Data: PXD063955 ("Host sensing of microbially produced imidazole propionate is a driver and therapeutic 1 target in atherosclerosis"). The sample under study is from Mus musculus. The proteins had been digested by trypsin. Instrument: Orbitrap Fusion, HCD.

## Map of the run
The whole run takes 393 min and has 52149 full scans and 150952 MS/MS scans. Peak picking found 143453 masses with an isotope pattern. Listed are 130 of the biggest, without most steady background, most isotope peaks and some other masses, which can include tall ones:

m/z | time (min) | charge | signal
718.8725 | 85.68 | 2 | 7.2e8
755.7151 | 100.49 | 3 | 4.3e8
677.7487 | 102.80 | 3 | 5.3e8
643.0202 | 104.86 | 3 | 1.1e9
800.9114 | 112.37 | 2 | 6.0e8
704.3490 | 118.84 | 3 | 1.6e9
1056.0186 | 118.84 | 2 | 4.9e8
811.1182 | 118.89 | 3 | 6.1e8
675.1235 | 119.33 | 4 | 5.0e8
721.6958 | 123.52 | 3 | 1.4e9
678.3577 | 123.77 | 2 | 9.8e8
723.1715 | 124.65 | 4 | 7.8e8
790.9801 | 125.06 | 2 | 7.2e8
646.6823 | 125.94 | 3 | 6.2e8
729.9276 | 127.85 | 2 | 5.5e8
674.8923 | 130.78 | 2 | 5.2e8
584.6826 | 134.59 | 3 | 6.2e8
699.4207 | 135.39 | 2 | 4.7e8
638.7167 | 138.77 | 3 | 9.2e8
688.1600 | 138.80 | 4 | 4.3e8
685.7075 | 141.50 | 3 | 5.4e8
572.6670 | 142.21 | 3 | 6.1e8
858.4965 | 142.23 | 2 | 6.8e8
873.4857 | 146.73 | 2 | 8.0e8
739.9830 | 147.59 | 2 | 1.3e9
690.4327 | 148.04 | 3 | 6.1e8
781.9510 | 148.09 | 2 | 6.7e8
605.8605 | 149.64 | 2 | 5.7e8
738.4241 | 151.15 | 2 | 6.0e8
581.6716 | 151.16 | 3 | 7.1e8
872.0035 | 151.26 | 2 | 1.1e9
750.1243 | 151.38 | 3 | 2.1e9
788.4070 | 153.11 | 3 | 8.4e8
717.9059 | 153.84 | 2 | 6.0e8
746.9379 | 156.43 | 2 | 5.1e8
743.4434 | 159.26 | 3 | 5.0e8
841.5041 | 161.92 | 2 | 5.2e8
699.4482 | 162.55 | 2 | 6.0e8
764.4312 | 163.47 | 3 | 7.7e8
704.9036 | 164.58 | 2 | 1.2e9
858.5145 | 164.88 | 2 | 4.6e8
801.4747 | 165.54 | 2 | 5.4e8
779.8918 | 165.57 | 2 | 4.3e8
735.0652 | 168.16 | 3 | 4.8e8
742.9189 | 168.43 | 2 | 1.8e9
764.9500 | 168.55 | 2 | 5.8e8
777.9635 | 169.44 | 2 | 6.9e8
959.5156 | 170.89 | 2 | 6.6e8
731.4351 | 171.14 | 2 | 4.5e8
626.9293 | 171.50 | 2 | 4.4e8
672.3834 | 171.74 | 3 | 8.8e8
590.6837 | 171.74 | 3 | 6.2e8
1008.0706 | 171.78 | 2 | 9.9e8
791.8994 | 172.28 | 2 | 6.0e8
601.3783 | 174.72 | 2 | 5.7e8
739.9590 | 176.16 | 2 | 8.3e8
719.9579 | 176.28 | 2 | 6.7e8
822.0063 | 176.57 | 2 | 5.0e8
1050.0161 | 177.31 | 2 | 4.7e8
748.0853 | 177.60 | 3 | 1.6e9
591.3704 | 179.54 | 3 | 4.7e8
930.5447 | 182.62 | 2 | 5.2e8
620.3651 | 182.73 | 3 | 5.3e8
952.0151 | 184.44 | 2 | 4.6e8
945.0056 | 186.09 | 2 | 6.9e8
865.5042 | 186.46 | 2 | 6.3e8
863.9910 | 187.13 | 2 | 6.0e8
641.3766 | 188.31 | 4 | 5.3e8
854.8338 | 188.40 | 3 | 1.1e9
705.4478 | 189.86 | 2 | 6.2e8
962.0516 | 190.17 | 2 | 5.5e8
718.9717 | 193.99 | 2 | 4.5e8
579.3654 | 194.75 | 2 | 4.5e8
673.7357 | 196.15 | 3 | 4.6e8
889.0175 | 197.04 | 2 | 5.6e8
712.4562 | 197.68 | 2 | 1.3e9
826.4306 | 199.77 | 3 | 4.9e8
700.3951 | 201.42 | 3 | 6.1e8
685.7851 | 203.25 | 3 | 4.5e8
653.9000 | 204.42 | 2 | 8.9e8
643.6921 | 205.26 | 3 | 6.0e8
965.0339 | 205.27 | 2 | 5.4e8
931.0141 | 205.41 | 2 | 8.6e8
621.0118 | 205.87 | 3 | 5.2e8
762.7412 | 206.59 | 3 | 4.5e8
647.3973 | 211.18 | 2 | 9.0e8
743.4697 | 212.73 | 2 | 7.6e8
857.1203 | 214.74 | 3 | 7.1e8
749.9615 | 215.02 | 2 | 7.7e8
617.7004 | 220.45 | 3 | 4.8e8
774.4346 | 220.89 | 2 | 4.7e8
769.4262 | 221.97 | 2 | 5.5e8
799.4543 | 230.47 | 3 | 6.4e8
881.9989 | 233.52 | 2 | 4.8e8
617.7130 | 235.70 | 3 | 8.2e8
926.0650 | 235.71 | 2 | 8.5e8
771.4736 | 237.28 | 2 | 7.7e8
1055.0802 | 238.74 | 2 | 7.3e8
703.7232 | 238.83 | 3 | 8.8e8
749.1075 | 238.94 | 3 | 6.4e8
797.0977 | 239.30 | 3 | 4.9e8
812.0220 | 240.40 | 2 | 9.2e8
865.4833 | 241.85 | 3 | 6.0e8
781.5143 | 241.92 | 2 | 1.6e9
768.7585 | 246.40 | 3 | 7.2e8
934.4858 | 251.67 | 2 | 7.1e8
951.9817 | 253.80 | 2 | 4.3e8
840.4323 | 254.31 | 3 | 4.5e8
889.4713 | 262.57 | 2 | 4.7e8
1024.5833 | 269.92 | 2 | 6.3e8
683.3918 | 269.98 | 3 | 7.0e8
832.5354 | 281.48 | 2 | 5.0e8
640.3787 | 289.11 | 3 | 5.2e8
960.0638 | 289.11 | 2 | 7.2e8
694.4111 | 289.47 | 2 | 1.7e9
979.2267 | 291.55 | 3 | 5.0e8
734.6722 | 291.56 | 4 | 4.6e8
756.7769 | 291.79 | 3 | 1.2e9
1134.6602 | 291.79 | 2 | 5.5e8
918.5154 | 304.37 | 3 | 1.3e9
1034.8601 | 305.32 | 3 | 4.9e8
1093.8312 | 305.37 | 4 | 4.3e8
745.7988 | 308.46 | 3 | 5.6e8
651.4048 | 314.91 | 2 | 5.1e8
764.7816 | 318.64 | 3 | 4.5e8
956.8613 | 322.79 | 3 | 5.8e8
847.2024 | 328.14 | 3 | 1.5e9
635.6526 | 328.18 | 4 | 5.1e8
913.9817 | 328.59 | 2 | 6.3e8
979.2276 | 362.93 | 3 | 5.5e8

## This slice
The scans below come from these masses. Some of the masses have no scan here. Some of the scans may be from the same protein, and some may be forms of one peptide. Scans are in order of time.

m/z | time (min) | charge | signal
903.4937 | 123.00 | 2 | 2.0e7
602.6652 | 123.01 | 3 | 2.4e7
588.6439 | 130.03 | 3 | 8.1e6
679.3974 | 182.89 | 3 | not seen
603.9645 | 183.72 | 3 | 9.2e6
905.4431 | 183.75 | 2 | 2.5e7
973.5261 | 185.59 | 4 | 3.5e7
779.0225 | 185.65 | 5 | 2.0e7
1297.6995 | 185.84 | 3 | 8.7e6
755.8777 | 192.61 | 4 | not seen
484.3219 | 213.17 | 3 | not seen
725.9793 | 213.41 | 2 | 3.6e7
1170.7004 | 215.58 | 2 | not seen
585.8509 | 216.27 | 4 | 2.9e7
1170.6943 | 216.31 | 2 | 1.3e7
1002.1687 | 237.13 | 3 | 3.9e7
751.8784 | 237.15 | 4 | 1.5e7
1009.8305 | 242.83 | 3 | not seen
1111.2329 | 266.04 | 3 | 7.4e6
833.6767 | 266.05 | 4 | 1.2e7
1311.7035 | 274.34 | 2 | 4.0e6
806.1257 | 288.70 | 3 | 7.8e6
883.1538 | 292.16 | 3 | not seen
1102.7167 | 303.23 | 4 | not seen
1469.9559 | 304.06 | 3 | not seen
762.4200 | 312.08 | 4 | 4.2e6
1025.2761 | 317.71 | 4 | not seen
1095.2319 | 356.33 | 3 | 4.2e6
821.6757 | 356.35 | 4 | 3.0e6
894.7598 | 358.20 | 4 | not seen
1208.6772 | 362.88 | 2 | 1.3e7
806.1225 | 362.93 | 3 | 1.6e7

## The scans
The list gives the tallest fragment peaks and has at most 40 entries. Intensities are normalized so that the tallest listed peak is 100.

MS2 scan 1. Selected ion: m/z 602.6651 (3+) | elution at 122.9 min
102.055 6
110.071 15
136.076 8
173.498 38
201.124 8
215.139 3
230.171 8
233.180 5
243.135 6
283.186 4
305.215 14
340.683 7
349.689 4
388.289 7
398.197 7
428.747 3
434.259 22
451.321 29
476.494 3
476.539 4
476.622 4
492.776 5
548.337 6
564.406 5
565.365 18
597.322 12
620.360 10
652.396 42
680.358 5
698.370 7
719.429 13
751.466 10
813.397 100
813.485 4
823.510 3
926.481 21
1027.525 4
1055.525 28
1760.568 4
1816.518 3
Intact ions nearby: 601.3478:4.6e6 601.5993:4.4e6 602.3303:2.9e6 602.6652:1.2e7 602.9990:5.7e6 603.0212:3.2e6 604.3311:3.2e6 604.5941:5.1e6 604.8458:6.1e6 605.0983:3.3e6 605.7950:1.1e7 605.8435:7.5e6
Rank 1: [TMTpro]-EYTDLEVSNK[TMTpro] (prob. 0.99)
Protein: Reticulon-4 (Rtn4, Q99P72)
Explained peaks: y1 (451.321), y2 (565.365), y2^2 (283.186), y3 (652.396), y4 (751.466), b1 (434.259), b2 (597.322), b3 (698.370), b4 (813.397), b5 (926.481), b6 (1055.525), y2-17 (548.337), b3-18 (680.358), a6 (1027.525), int(LE-28) (215.139), int(LE) (243.135), immonium E (102.055), immonium Y (136.076), intact tag (305.215)

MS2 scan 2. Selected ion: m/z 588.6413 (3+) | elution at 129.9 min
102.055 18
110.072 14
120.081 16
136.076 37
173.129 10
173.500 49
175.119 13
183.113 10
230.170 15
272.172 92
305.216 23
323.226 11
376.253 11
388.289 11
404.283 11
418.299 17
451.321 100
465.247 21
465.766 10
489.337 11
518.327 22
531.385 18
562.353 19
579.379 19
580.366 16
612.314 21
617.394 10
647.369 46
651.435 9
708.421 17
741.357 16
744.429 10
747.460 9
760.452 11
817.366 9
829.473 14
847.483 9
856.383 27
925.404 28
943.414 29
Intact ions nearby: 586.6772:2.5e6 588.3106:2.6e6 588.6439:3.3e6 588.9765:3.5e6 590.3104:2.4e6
Rank 1: [TMTpro]-C[Carbamidomethyl]FEDSLEQK[TMTpro] (prob. 0.99)
Protein: Reticulon-4 (Rtn4, Q99P72)
Explained peaks: y1 (451.321), y2 (579.379), y3 (708.421), b1 (465.247), b2 (612.314), b3 (741.357), b4 (856.383), b5 (943.414), y2-17 (562.353), b5-18 (925.404), immonium E (102.055), immonium F (120.081), intact tag (305.216)
Another precursor seems to contribute: [TMTpro]-VNEISVEVDSDPR [z=3] - y1 (175.119), y2 (272.172), b2 (518.327), b3 (647.369), b4 (760.452), y7 (817.366), b5 (847.483)

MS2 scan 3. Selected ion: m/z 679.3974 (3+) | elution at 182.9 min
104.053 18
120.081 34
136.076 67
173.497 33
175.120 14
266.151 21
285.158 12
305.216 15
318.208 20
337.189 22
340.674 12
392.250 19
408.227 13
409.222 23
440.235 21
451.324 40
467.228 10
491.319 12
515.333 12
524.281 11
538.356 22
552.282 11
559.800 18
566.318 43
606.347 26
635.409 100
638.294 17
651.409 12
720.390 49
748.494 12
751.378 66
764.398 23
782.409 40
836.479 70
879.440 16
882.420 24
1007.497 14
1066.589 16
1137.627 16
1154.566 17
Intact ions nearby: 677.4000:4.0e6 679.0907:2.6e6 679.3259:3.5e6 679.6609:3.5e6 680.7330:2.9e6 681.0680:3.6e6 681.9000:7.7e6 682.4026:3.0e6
Rank 1: SPAASAPSLPPAAAVLPSK[TMTpro] (prob. 0.90)
Protein: Reticulon-4 (Rtn4, Q99P72)
Explained peaks: y1 (451.324), y2 (538.356), y3 (635.409), y3^2 (318.208), y4 (748.494), b9 (782.409), b6-18 (467.228), b9-18 (764.398), int(PPA) (266.151), int(PPAA) (337.189), int(PPAAA) (408.227), intact tag (305.216)

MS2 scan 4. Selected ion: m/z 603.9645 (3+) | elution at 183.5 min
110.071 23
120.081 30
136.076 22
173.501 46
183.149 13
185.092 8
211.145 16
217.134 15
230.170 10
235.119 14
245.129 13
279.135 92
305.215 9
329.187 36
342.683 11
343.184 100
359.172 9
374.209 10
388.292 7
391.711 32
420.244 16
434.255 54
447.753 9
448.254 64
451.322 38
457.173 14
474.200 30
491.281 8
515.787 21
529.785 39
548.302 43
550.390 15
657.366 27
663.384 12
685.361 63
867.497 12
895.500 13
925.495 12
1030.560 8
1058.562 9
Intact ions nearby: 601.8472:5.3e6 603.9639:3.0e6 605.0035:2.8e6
Rank 1: [TMTpro]-DAGHPLYPFNDPY (prob. 0.99)
Protein: Aldo-keto reductase family 1 member A1 (Akr1a1, Q9JII6)
Explained peaks: y2 (279.135), b1 (420.244), b2 (491.281), b3 (548.302), b4 (685.361), b4^2 (343.184), b5^2 (391.711), b6 (895.500), b6^2 (448.254), b7 (1058.562), b7^2 (529.785), a4 (657.366), int(PL-28) (183.149), int(PL) (211.145), int(PF-28) (217.134), int(HP) (235.119), int(PF) (245.129), int(PFN) (359.172), int(PLY) (374.209), int(PFND) (474.200), immonium H (110.071), immonium F (120.081), immonium Y (136.076), intact tag (305.215)

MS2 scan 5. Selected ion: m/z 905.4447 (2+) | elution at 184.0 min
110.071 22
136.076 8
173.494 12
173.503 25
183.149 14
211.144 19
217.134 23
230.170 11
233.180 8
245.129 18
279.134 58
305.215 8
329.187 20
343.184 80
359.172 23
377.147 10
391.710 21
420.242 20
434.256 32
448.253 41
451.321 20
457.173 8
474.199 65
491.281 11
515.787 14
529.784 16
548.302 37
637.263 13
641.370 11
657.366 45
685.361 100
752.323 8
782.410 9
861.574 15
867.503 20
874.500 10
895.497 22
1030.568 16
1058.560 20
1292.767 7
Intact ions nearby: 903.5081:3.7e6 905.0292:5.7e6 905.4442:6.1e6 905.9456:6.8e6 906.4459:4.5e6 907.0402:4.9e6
Same neutral mass as scan 4, in a different charge state. The peaks in common include scan 4's b2, b3, b4, b6, b6^2, b7, b7^2 and y2.
Rank 1: [TMTpro]-DAGHPLYPFNDPY (prob. 0.99)
Protein: Aldo-keto reductase family 1 member A1 (Akr1a1, Q9JII6)
Explained peaks: y2 (279.134), y6 (752.323), b1 (420.242), b2 (491.281), b3 (548.302), b4 (685.361), b5 (782.410), b6 (895.497), b6^2 (448.253), b7 (1058.560), b7^2 (529.784), y5-18 (637.263), a4 (657.366), a6 (867.503), a7 (1030.568), int(PL-28) (183.149), int(PL) (211.144), int(PF-28) (217.134), int(PF) (245.129), int(PFN) (359.172), int(FND) (377.147), int(PFND) (474.199), immonium H (110.071), immonium Y (136.076), intact tag (305.215)

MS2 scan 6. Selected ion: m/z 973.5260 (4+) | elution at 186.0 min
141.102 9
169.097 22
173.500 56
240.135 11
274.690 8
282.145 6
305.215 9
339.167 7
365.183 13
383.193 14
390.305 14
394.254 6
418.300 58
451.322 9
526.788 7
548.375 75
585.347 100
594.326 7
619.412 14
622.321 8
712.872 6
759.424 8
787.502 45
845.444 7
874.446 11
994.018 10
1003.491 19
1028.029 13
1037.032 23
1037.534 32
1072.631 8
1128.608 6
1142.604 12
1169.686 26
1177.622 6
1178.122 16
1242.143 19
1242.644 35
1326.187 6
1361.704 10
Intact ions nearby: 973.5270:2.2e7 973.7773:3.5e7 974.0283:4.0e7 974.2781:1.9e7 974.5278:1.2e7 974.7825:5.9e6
Rank 1: [TMTpro]-LPEDDEPPARPPAPAGASPLAEPAAPPSTPAAPK[TMTpro] (prob. 0.90)
Protein: Reticulon-4 (Rtn4, Q99P72)
Explained peaks: y1 (451.322), y2 (548.375), y2^2 (274.690), y3 (619.412), y5 (787.502), y5^2 (394.254), y8 (1072.631), y9 (1169.686), y9^2 (585.347), b1 (418.300), b4 (759.424), b5 (874.446), b6 (1003.491), b10^2 (712.872), b13^2 (845.444), b18^2 (1037.032), b21^2 (1177.622), b22^2 (1242.143), b24^2 (1326.187), b25^2 (1361.704), y22-17^2 (1128.608), b18-18^2 (1028.029), a1 (390.305), int(PA-28) (141.102), int(PA) (169.097), int(APA) (240.135), int(PPS) (282.145), int(PPST) (383.193), intact tag (305.215), b18^2 iso1 (1037.534), b21^2 iso1 (1178.122), b22^2 iso1 (1242.644)

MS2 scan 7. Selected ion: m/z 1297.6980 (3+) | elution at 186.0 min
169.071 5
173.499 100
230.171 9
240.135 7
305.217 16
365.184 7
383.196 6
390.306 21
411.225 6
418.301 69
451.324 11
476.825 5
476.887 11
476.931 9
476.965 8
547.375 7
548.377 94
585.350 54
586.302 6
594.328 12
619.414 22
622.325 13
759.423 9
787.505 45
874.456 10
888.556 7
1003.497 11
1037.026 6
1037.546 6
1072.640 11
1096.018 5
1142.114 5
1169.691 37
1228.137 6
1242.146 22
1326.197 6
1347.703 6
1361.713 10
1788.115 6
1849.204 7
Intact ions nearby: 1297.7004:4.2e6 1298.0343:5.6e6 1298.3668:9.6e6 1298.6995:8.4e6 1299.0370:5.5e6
Same neutral mass as scan 6, at another charge and at about the same time. Shared peaks include scan 6's b25^2, y1, y2, y3, y5, y8, y9 and y9^2.
Rank 1: [TMTpro]-LPEDDEPPARPPAPAGASPLAEPAAPPSTPAAPK[TMTpro] (prob. 0.90)
Protein: Reticulon-4 (Rtn4, Q99P72)
Explained peaks: y1 (451.324), y2 (548.377), y3 (619.414), y5 (787.505), y6 (888.556), y8 (1072.640), y9 (1169.691), y9^2 (585.350), b1 (418.301), b4 (759.423), b5 (874.456), b6 (1003.497), b20^2 (1142.114), b22^2 (1242.146), b24^2 (1326.197), b25^2 (1361.713), a1 (390.306), int(APA) (240.135), int(PPST) (383.196), int(PLAE) (411.225), intact tag (305.217)

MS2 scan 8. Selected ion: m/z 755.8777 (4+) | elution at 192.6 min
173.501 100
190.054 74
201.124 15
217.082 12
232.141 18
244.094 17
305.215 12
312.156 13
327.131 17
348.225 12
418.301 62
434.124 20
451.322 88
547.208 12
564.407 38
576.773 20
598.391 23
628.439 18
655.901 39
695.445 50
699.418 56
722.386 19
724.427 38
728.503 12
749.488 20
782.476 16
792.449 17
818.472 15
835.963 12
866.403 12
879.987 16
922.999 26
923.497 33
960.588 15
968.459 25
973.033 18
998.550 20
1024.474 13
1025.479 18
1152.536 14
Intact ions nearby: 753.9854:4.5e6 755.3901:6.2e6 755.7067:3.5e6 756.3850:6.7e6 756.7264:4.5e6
Rank 1: [Acetyl]-M[Oxidation]EDIDQSSLVSSSADSPPRPPPAFK[TMTpro] (prob. 0.80) / [Acetyl]-M[Oxidation]EDIDQSSLVSSSADSPPRPPAPFK[TMTpro] (prob. 0.10)
Protein: Reticulon-4 (Rtn4, Q99P72), if the peptide is right
Explained peaks (best match): y1 (451.322), y2 (598.391), y6 (960.588), y9^2 (655.901), y10^2 (699.418), y12^2 (792.449), y13^2 (835.963), y15^2 (922.999), b1 (190.054), b3 (434.124), b4 (547.208), intact tag (305.215), y15^2 iso1 (923.497)

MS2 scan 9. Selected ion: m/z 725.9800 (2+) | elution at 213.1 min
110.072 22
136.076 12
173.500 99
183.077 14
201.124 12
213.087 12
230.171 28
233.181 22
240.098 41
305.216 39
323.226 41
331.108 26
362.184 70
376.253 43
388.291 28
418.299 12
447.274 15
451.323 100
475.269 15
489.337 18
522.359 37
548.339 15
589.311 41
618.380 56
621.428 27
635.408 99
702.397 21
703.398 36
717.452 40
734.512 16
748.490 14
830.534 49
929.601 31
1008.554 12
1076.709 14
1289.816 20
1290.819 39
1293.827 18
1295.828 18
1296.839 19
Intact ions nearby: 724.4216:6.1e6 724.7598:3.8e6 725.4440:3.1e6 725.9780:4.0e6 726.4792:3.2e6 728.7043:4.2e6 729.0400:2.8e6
Rank 1: [TMTpro]-ALEVLVAK[TMTpro] (prob. 0.99)
Protein: Aldo-keto reductase family 1 member A1 (Akr1a1, Q9JII6)
Explained peaks: y1 (451.323), y2 (522.359), y3 (621.428), y4 (734.512), b1 (376.253), b2 (489.337), b3 (618.380), b4 (717.452), b5 (830.534), b6 (929.601), intact tag (305.216)

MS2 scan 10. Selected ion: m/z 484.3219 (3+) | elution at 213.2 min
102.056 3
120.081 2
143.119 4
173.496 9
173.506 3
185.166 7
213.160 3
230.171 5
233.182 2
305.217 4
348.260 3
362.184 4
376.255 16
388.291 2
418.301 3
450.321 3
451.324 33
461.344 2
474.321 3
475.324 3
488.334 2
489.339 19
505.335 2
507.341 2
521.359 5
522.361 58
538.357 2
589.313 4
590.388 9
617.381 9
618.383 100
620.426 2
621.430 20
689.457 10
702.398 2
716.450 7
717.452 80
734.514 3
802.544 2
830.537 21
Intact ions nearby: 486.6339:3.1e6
The same neutral mass as scan 9, at another charge and at about the same time. Shared peaks include scan 9's b2, b3, b4, b5, y1, y2, y3 and y4.
Rank 1: [TMTpro]-ALEVLVAK[TMTpro] (prob. 0.99)
Protein: Aldo-keto reductase family 1 member A1 (Akr1a1, Q9JII6)
Explained peaks: y1 (451.324), y2 (522.361), y3 (621.430), y4 (734.514), y7^2 (538.357), b1 (376.255), b2 (489.339), b3 (618.383), b4 (717.452), b5 (830.537), y2-17 (505.335), a1 (348.260), a2 (461.344), a3 (590.388), a4 (689.457), a5 (802.544), int(VL-28) (185.166), int(VL) (213.160), immonium E (102.056), intact tag (305.217)

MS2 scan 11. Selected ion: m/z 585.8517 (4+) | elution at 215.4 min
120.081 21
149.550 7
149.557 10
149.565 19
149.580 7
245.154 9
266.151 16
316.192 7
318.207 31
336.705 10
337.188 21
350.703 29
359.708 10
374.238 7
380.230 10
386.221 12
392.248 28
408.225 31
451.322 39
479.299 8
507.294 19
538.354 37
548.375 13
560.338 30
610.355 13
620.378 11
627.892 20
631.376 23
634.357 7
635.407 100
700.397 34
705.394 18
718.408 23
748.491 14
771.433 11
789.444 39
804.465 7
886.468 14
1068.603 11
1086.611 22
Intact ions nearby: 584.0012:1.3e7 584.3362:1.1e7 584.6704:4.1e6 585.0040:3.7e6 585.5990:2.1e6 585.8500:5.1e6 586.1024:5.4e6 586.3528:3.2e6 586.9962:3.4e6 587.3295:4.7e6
Compared with scan 3, the neutral mass is about 304.21 Da heavier. Recurring here: that scan's y1, y2, y3, y3^2 and y4. Shifted by that mass: that scan's b9 to 1086.611.
Rank 1: [TMTpro]-SPAASAPSLPPAAAVLPSK[TMTpro] (prob. 0.99)
Protein: Reticulon-4 (Rtn4, Q99P72)
Explained peaks: y1 (451.322), y2 (538.354), y3 (635.407), y3^2 (318.207), y4 (748.491), y10^2 (627.892), b1 (392.248), b3 (560.338), b4 (631.376), b5 (718.408), b6 (789.444), b9 (1086.611), b5-18 (700.397), b6-18 (771.433), b9-18 (1068.603), int(PPA) (266.151), int(PPAA) (337.188), int(PPAAA) (408.225), int(PPAAAV) (507.294)

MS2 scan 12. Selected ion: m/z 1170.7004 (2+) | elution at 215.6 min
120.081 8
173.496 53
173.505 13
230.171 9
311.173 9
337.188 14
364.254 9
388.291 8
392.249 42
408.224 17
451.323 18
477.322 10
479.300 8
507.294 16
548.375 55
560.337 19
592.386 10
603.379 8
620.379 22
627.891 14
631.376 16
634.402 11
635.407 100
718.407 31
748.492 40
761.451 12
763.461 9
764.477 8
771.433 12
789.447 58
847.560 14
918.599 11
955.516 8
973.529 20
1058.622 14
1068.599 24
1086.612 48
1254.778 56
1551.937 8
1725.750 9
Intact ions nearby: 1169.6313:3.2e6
Same neutral mass as scan 11, at another charge and at about the same time. The peaks in common include scan 11's b4, b5, b6, b9, y1, y3, y4 and y10^2.
Rank 1: [TMTpro]-SPAASAPSLPPAAAVLPSK[TMTpro] (prob. 0.85)
Protein: Reticulon-4 (Rtn4, Q99P72)
Explained peaks: y1 (451.323), y3 (635.407), y4 (748.492), y5 (847.560), y6 (918.599), y10 (1254.778), y10^2 (627.891), y13 (1551.937), b1 (392.249), b3 (560.337), b4 (631.376), b5 (718.407), b6 (789.447), b8 (973.529), b9 (1086.612), b6-18 (771.433), b8-18 (955.516), b9-18 (1068.599), a1 (364.254), a4 (603.379), a6 (761.451), a9 (1058.622), int(PAAA) (311.173), int(PPAA) (337.188), int(PPAAA) (408.224), int(PPAAAV) (507.294)

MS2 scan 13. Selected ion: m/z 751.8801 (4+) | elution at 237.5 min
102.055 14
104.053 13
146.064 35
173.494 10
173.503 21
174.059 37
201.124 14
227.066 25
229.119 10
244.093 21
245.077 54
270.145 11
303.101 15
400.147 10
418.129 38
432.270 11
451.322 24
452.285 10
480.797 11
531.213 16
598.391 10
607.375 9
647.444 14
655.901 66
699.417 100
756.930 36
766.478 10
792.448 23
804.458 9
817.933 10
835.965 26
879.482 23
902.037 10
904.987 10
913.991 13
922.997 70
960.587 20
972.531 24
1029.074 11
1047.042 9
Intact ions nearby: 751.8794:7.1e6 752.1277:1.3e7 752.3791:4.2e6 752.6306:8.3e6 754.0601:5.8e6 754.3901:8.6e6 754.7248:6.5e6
Rank 1: [Acetyl]-MEDIDQSSLVSSSADSPPRPPPAFK[TMTpro] (prob. 0.99)
Protein: Reticulon-4 (Rtn4, Q99P72)
Explained peaks: y1 (451.322), y2 (598.391), y4 (766.478), y5^2 (432.270), y6 (960.587), y6^2 (480.797), y8^2 (607.375), y9^2 (655.901), y10^2 (699.417), y11^2 (756.930), y12^2 (792.448), y13^2 (835.965), y14^2 (879.482), y15^2 (922.997), y16^2 (972.531), y17^2 (1029.074), b1 (174.059), b2 (303.101), b3 (418.129), b4 (531.213), y15-18^2 (913.991), a1 (146.064), int(SL) (201.124), int(ED-18) (227.066), int(DI) (229.119), int(DQ) (244.093), int(ED) (245.077), immonium E (102.055), immonium M (104.053)

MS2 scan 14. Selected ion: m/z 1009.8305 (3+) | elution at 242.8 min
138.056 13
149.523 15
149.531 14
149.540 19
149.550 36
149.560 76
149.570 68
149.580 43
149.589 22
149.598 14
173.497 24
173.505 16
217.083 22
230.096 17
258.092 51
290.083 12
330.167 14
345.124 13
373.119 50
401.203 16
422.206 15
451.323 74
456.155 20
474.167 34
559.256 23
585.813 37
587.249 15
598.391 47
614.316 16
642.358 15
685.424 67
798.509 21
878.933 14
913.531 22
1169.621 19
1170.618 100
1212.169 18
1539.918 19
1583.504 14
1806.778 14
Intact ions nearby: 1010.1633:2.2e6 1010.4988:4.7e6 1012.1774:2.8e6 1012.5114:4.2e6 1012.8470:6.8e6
Rank 1: SEIANVQSGANSLPC[Carbamidomethyl]SELPC[Carbamidomethyl]DLSFK[TMTpro] (prob. 0.99)
Protein: Reticulon-4 (Rtn4, Q99P72)
Explained peaks: y1 (451.323), y2 (598.391), y3 (685.424), y4 (798.509), y5 (913.531), y7 (1170.618), y7^2 (585.813), y8^2 (642.358), y12^2 (878.933), b2 (217.083), b3 (330.167), b4 (401.203), b6 (614.316), int(PC[Carbamidomethyl]-28) (230.096), int(PC[Carbamidomethyl]) (258.092), int(PC[Carbamidomethyl]S) (345.124), int(PC[Carbamidomethyl]D) (373.119), int(PC[Carbamidomethyl]SE) (474.167), int(PC[Carbamidomethyl]SEL) (587.249)

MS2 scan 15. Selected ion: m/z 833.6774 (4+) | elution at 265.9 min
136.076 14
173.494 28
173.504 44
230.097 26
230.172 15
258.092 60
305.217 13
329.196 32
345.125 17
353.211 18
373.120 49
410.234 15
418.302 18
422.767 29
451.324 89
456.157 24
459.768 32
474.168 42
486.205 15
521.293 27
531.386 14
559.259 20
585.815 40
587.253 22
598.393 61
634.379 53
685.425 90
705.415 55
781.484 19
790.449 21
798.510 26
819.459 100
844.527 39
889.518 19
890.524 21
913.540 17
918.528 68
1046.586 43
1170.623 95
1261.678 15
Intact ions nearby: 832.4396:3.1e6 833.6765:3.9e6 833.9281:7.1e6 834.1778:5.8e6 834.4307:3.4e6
Against scan 14, this peptide measures about 304.21 Da heavier. Recurring here: scan 14's y1, y2, y3, y4, y5, y7 and y7^2. Shifted by that mass: that scan's b2 to 521.293, b3 to 634.379, b4 to 705.415, b6 to 918.528.
Rank 1: [TMTpro]-SEIANVQSGANSLPC[Carbamidomethyl]SELPC[Carbamidomethyl]DLSFK[TMTpro] (prob. 0.99)
Protein: Reticulon-4 (Rtn4, Q99P72)
Explained peaks: y1 (451.324), y2 (598.393), y3 (685.425), y4 (798.510), y5 (913.540), y7 (1170.623), y7^2 (585.815), b2 (521.293), b3 (634.379), b4 (705.415), b5 (819.459), b6 (918.528), b7 (1046.586), b10 (1261.678), y4-17 (781.484), int(PC[Carbamidomethyl]-28) (230.097), int(PC[Carbamidomethyl]) (258.092), int(PC[Carbamidomethyl]S) (345.125), int(PC[Carbamidomethyl]D) (373.120), int(PC[Carbamidomethyl]SE) (474.168), int(LPC[Carbamidomethyl]D) (486.205), int(PC[Carbamidomethyl]SEL) (587.253), intact tag (305.217)

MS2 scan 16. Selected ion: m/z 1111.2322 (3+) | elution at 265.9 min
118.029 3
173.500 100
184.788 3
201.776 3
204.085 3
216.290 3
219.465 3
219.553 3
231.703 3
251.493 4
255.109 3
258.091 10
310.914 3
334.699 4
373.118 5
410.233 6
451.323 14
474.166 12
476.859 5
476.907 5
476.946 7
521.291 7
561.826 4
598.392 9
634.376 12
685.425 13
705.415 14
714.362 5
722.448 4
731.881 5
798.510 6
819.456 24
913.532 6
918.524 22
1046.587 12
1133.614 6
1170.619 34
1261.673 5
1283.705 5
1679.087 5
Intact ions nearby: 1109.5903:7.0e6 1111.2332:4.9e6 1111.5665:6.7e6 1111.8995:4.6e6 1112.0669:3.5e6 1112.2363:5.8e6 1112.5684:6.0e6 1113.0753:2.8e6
The same neutral mass as scan 15, in a different charge state and at about the same time. Shared peaks include scan 15's b7, b10, y1, y2, y3, y4, y5 and y7.
Rank 1: [TMTpro]-SEIANVQSGANSLPC[Carbamidomethyl]SELPC[Carbamidomethyl]DLSFK[TMTpro] (prob. 0.99)
Protein: Reticulon-4 (Rtn4, Q99P72)
Explained peaks: y1 (451.323), y2 (598.392), y3 (685.425), y4 (798.510), y5 (913.532), y7 (1170.619), y8 (1283.705), b2 (521.291), b3 (634.376), b4 (705.415), b5 (819.456), b6 (918.524), b7 (1046.587), b8 (1133.614), b10 (1261.673), y3-17^2 (334.699), int(PC[Carbamidomethyl]) (258.091), int(PC[Carbamidomethyl]D) (373.118), int(PC[Carbamidomethyl]SE) (474.166)

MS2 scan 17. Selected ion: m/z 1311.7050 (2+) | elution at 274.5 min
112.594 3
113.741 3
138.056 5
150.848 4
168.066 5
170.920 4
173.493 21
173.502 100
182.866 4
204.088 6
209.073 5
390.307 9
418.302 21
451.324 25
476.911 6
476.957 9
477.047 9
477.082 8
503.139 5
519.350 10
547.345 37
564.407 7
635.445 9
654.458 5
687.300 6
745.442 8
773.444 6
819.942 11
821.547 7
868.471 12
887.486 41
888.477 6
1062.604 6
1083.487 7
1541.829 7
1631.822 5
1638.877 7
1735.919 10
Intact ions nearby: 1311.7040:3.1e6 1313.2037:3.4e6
Rank 1: [TMTpro]-LEPENPPPYEEAMSVALK[TMTpro] (prob. 0.99)
Protein: Reticulon-4 (Rtn4, Q99P72)
Explained peaks: y1 (451.324), y2 (564.407), y3 (635.445), y5 (821.547), y11 (1541.829), y12 (1638.877), y12^2 (819.942), y13^2 (868.471), b1 (418.302), b2 (547.345), b4 (773.444), b5 (887.486), a1 (390.307), a2 (519.350), a4 (745.442), int(PPYEEA) (687.300)

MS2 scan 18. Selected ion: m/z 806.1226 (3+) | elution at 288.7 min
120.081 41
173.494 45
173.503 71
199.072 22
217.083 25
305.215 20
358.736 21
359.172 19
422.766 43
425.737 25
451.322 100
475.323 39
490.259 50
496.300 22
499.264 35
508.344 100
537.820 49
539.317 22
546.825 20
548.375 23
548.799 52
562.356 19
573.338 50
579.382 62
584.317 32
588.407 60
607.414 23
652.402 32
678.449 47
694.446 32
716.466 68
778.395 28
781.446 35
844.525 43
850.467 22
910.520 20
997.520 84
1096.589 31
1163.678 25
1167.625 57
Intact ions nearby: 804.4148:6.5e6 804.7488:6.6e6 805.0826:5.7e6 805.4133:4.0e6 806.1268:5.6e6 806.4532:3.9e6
Rank 1: [TMTpro]-AYLESEVAISEELVQK[TMTpro] (prob. 0.99)
Protein: Reticulon-4 (Rtn4, Q99P72)
Explained peaks: y1 (451.322), y2 (579.382), y3 (678.449), b2 (539.317), b3 (652.402), b4 (781.446), b6 (997.520), b7 (1096.589), b8 (1167.625), y2-17 (562.356), b5-18 (850.467), intact tag (305.215)

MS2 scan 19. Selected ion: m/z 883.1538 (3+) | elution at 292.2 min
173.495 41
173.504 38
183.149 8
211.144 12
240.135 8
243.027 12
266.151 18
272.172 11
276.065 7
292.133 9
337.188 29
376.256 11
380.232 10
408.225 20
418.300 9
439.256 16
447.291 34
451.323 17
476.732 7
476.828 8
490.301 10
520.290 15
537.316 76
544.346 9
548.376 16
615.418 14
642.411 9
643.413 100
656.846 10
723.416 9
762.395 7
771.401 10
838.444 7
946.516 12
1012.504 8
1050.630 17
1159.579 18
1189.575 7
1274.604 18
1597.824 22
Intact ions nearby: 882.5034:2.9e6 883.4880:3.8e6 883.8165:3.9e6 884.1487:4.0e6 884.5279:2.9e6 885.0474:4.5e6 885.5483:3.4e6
Rank 1: [TMTpro]-AAPVPPAAAPLLDFSSDSVPPAPR (prob. 0.99)
Protein: Reticulon-4 (Rtn4, Q99P72)
Explained peaks: y2 (272.172), y5 (537.316), y7 (723.416), y8 (838.444), y10 (1012.504), y11 (1159.579), y12 (1274.604), y15 (1597.824), b1 (376.256), b2 (447.291), b3 (544.346), b4 (643.413), b9 (1050.630), y5-17 (520.290), a4 (615.418), int(PL-28) (183.149), int(PL) (211.144), int(PAA) (240.135), int(PPA) (266.151), int(PPAA) (337.188), int(PPAAA) (408.225), int(PLLD) (439.256)

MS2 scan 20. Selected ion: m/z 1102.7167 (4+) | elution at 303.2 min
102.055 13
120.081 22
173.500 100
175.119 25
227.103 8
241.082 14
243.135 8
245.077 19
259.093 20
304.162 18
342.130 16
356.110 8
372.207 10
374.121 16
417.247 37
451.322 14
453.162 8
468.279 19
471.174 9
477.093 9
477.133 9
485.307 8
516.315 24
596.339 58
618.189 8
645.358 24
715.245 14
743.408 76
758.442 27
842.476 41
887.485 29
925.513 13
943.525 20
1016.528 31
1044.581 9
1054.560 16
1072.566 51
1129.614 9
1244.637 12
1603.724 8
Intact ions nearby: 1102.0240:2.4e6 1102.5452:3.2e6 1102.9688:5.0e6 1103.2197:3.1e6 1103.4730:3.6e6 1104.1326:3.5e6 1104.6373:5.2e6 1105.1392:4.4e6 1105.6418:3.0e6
Rank 1: [TMTpro]-YQFVTEPEDEEDEEDEEEEEDDEDLEELEVLER (prob. 0.99)
Protein: Reticulon-4 (Rtn4, Q99P72)
Explained peaks: y1 (175.119), y2 (304.162), y3 (417.247), y4 (516.315), y5 (645.358), y6 (758.442), y7 (887.485), y8 (1016.528), y9 (1129.614), y10 (1244.637), y13 (1603.724), b1 (468.279), b2 (596.339), b3 (743.408), b4 (842.476), b5 (943.525), b6 (1072.566), b5-18 (925.513), b6-18 (1054.560), int(EP) (227.103), int(EE-18) (241.082), int(LE) (243.135), int(ED) (245.077), int(EE) (259.093), int(PED) (342.130), int(EDE-18) (356.110), int(EDE) (374.121), int(EPED) (471.174), int(PEDEED) (715.245), immonium E (102.055), immonium F (120.081)

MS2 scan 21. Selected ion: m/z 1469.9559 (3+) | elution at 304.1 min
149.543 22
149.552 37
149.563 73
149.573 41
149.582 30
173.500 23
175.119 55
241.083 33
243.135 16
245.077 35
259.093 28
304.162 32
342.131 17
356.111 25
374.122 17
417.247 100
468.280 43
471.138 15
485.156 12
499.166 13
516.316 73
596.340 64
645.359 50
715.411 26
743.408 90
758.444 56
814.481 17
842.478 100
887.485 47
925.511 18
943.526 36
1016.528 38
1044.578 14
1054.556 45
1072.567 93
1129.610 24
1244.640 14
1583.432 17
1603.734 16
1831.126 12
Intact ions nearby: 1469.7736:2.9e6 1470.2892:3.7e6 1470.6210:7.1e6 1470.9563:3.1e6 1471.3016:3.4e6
Same neutral mass as scan 20, at another charge. Shared peaks include that scan's y4, y5, y6, y7, y8, y9, y10 and y13.
Rank 1: [TMTpro]-YQFVTEPEDEEDEEDEEEEEDDEDLEELEVLER (prob. 0.99)
Protein: Reticulon-4 (Rtn4, Q99P72)
Explained peaks: y1 (175.119), y2 (304.162), y3 (417.247), y4 (516.316), y5 (645.359), y6 (758.444), y7 (887.485), y8 (1016.528), y9 (1129.610), y10 (1244.640), y13 (1603.734), b1 (468.280), b2 (596.340), b3 (743.408), b4 (842.478), b5 (943.526), b6 (1072.567), b5-18 (925.511), b6-18 (1054.556), a3 (715.411), a4 (814.481), a6 (1044.578), int(EE-18) (241.083), int(LE) (243.135), int(ED) (245.077), int(EE) (259.093), int(PED) (342.131), int(EDE-18) (356.111), int(EDE) (374.122)

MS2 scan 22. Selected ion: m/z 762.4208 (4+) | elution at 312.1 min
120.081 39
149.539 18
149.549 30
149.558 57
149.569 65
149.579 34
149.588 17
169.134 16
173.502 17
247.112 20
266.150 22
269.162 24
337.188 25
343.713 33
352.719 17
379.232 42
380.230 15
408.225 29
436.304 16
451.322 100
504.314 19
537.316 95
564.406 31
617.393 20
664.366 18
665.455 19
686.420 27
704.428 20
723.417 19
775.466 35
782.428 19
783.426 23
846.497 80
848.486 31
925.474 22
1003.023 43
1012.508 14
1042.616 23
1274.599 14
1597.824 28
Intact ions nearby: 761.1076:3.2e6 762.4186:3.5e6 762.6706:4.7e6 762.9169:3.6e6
Against scan 19, this peptide measures about 399.21 Da heavier. Recurring here: scan 19's y5, y7, y10, y12 and y15. Moved by the same mass: scan 19's b1 to 775.466 (b6 here), b2 to 846.497 (b7 here), b4 to 1042.616 (b9 here).
Rank 1: [TMTpro]-AAGLSAAPVPPAAAPLLDFSSDSVPPAPR (prob. 0.90)
Protein: Reticulon-4 (Rtn4, Q99P72)
Explained peaks: y5 (537.316), y5^2 (269.162), y7 (723.417), y9 (925.474), y10 (1012.508), y12 (1274.599), y15 (1597.824), y20^2 (1003.023), b3 (504.314), b4 (617.393), b5 (704.428), b6 (775.466), b7 (846.497), b9 (1042.616), b5-18 (686.420), int(PPA) (266.150), int(PPAA) (337.188), int(PPAAA) (408.225), immonium F (120.081)

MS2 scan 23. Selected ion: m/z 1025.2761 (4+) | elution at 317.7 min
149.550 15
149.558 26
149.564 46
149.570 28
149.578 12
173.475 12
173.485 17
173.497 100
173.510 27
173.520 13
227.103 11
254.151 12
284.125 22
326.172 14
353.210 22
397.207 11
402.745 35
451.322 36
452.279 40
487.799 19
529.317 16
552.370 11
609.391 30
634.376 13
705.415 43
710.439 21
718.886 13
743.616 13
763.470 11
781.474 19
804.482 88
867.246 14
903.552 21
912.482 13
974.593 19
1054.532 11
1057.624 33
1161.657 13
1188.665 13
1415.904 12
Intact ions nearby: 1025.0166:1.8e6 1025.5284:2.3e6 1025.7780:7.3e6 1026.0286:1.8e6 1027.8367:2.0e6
Rank 1: [TMTpro]-VTEAVVATMPEGLTPDLVQEAC[Carbamidomethyl]ESELNEATGTK[TMTpro] (prob. 0.90)
Protein: Reticulon-4 (Rtn4, Q99P72)
Explained peaks: y1 (451.322), y2 (552.370), y3 (609.391), y4 (710.439), y5 (781.474), b3 (634.376), b4 (705.415), b5 (804.482), b6 (903.552), b7 (974.593), y5-18 (763.470), b8-18 (1057.624), b9-18 (1188.665), int(PEG) (284.125), int(PDL) (326.172), int(PEGL) (397.207)

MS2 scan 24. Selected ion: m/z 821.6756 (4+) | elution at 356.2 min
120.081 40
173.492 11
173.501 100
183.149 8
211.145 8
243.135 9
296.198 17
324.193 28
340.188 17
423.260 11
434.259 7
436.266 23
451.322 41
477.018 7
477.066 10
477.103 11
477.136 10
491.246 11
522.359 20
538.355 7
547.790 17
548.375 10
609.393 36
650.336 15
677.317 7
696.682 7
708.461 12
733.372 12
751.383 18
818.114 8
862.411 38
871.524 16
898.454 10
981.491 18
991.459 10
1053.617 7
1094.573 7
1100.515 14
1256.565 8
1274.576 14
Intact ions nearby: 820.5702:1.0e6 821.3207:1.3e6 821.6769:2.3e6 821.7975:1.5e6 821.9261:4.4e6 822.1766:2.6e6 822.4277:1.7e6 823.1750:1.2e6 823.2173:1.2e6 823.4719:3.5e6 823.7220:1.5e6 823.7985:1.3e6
Rank 1: [TMTpro]-ESETFSDSSPIEIIDEFPTFVSAK[TMTpro] (prob. 0.90)
Protein: Reticulon-4 (Rtn4, Q99P72)
Explained peaks: y1 (451.322), y2 (522.359), y3 (609.393), y4 (708.461), b1 (434.259), b3 (650.336), b4 (751.383), b5 (898.454), b7 (1100.515), b9 (1274.576), y3-18^2 (296.198), b4-18 (733.372), b9-18 (1256.565), int(PI-28) (183.149), int(PI) (211.145), int(IE) (243.135), int(PIE) (340.188), immonium F (120.081)

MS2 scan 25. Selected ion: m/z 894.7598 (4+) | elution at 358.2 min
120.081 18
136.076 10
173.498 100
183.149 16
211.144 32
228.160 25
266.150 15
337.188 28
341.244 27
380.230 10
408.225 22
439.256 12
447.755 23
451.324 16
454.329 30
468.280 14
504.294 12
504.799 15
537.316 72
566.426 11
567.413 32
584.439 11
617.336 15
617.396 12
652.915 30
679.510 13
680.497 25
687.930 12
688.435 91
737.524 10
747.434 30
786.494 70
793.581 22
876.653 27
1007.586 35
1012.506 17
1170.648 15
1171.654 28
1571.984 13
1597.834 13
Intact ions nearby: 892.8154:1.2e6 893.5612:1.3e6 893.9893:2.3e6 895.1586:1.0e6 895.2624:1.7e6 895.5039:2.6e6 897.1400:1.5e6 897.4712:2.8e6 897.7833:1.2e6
Relative to scan 22, this peptide measures about 529.36 Da heavier. Shared peaks include that scan's y5, y10 and y15. Shifted by that mass: scan 22's b9 to 1571.984 (b11 here).
Rank 1: [TMTpro]-K[TMTpro]PAAGLSAAPVPPAAAPLLDFSSDSVPPAPR (prob. 0.90)
Protein: Reticulon-4 (Rtn4, Q99P72)
Explained peaks: y5 (537.316), y10 (1012.506), y15 (1597.834), b1 (737.524), b7^2 (617.396), b8^2 (652.915), b9^2 (688.435), b11 (1571.984), b11^2 (786.494), int(PPA) (266.150), int(PPAA) (337.188), int(PPAAA) (408.225), int(PLLD) (439.256), immonium F (120.081)

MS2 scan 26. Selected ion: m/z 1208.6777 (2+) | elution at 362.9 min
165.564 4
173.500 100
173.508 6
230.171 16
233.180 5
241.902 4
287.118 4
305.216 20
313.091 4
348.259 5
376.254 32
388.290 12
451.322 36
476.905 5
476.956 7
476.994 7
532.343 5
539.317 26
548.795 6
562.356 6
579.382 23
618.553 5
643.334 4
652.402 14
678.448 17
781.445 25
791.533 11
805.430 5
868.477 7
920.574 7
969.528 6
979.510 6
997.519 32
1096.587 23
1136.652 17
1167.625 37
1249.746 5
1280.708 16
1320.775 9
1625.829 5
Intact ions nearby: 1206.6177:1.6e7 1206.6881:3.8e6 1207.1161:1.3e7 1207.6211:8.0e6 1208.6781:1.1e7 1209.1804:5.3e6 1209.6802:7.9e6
The same neutral mass as scan 18, at another charge, but 74 min later. Shared peaks include scan 18's b3, b4, b6, b7, b8, y1, y2 and y3.
Rank 1: [TMTpro]-AYLESEVAISEELVQK[TMTpro] (prob. 0.99)
Protein: Reticulon-4 (Rtn4, Q99P72)
Explained peaks: y1 (451.322), y2 (579.382), y3 (678.448), y4 (791.533), y5 (920.574), y7 (1136.652), y8 (1249.746), y9 (1320.775), b1 (376.254), b2 (539.317), b3 (652.402), b4 (781.445), b5 (868.477), b6 (997.519), b7 (1096.587), b8 (1167.625), b9 (1280.708), b12 (1625.829), y2-17 (562.356), b6-18 (979.510), a1 (348.259), a6 (969.528), intact tag (305.216)

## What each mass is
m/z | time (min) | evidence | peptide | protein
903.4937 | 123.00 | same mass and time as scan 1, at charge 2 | [TMTpro]-EYTDLEVSNK[TMTpro] | Rtn4
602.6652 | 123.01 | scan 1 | [TMTpro]-EYTDLEVSNK[TMTpro] | Rtn4
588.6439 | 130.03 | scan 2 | [TMTpro]-C[Carbamidomethyl]FEDSLEQK[TMTpro] | Rtn4
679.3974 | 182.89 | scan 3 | SPAASAPSLPPAAAVLPSK[TMTpro] | Rtn4
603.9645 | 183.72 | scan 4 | [TMTpro]-DAGHPLYPFNDPY | Akr1a1
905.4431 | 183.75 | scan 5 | [TMTpro]-DAGHPLYPFNDPY | Akr1a1
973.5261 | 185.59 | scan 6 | [TMTpro]-LPEDDEPPARPPAPAGASPLAEPAAPPSTPAAPK[TMTpro] | Rtn4
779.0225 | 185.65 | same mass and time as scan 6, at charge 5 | [TMTpro]-LPEDDEPPARPPAPAGASPLAEPAAPPSTPAAPK[TMTpro] | Rtn4
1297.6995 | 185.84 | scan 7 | [TMTpro]-LPEDDEPPARPPAPAGASPLAEPAAPPSTPAAPK[TMTpro] | Rtn4
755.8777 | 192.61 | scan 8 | [Acetyl]-M[Oxidation]EDIDQSSLVSSSADSPPRPPPAFK[TMTpro] (uncertain) | Rtn4, if the peptide is right
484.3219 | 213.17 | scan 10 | [TMTpro]-ALEVLVAK[TMTpro] | Akr1a1
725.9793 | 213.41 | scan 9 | [TMTpro]-ALEVLVAK[TMTpro] | Akr1a1
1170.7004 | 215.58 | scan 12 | [TMTpro]-SPAASAPSLPPAAAVLPSK[TMTpro] | Rtn4
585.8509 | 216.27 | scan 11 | [TMTpro]-SPAASAPSLPPAAAVLPSK[TMTpro] | Rtn4
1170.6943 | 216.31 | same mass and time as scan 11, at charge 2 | [TMTpro]-SPAASAPSLPPAAAVLPSK[TMTpro] | Rtn4
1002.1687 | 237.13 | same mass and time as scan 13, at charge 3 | [Acetyl]-MEDIDQSSLVSSSADSPPRPPPAFK[TMTpro] | Rtn4
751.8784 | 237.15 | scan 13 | [Acetyl]-MEDIDQSSLVSSSADSPPRPPPAFK[TMTpro] | Rtn4
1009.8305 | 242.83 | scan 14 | SEIANVQSGANSLPC[Carbamidomethyl]SELPC[Carbamidomethyl]DLSFK[TMTpro] | Rtn4
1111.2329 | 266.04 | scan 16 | [TMTpro]-SEIANVQSGANSLPC[Carbamidomethyl]SELPC[Carbamidomethyl]DLSFK[TMTpro] | Rtn4
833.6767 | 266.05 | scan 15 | [TMTpro]-SEIANVQSGANSLPC[Carbamidomethyl]SELPC[Carbamidomethyl]DLSFK[TMTpro] | Rtn4
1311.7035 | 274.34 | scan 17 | [TMTpro]-LEPENPPPYEEAMSVALK[TMTpro] | Rtn4
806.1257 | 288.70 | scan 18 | [TMTpro]-AYLESEVAISEELVQK[TMTpro] | Rtn4
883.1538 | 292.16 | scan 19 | [TMTpro]-AAPVPPAAAPLLDFSSDSVPPAPR | Rtn4
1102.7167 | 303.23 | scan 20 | [TMTpro]-YQFVTEPEDEEDEEDEEEEEDDEDLEELEVLER | Rtn4
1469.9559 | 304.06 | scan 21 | [TMTpro]-YQFVTEPEDEEDEEDEEEEEDDEDLEELEVLER | Rtn4
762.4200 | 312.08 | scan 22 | [TMTpro]-AAGLSAAPVPPAAAPLLDFSSDSVPPAPR | Rtn4
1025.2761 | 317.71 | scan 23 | [TMTpro]-VTEAVVATMPEGLTPDLVQEAC[Carbamidomethyl]ESELNEATGTK[TMTpro] | Rtn4
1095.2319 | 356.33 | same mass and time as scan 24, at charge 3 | [TMTpro]-ESETFSDSSPIEIIDEFPTFVSAK[TMTpro] | Rtn4
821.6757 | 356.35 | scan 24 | [TMTpro]-ESETFSDSSPIEIIDEFPTFVSAK[TMTpro] | Rtn4
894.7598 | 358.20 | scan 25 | [TMTpro]-K[TMTpro]PAAGLSAAPVPPAAAPLLDFSSDSVPPAPR | Rtn4
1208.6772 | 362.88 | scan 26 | [TMTpro]-AYLESEVAISEELVQK[TMTpro] | Rtn4
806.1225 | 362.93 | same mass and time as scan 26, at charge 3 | [TMTpro]-AYLESEVAISEELVQK[TMTpro] | Rtn4

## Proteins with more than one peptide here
- Scans 1, 2, 3, 6, 7, 11, 12, 13, 14, 15, 16, 17, 18, 19, 20, 21, 22, 23, 24, 25 and 26: 14 peptides of Reticulon-4 (Rtn4, Q99P72). These scans cover residues 1-89, 109-161, 404-412, 516-548, 630-647, 831-854, 860-894 and 1045-1060 of its 1162 residues. Scan 8 may belong here too.
- Scans 4, 5, 9 and 10: 2 peptides of Aldo-keto reductase family 1 member A1 (Akr1a1, Q9JII6). These scans cover residues 146-153 and 313-325 of its 325 residues.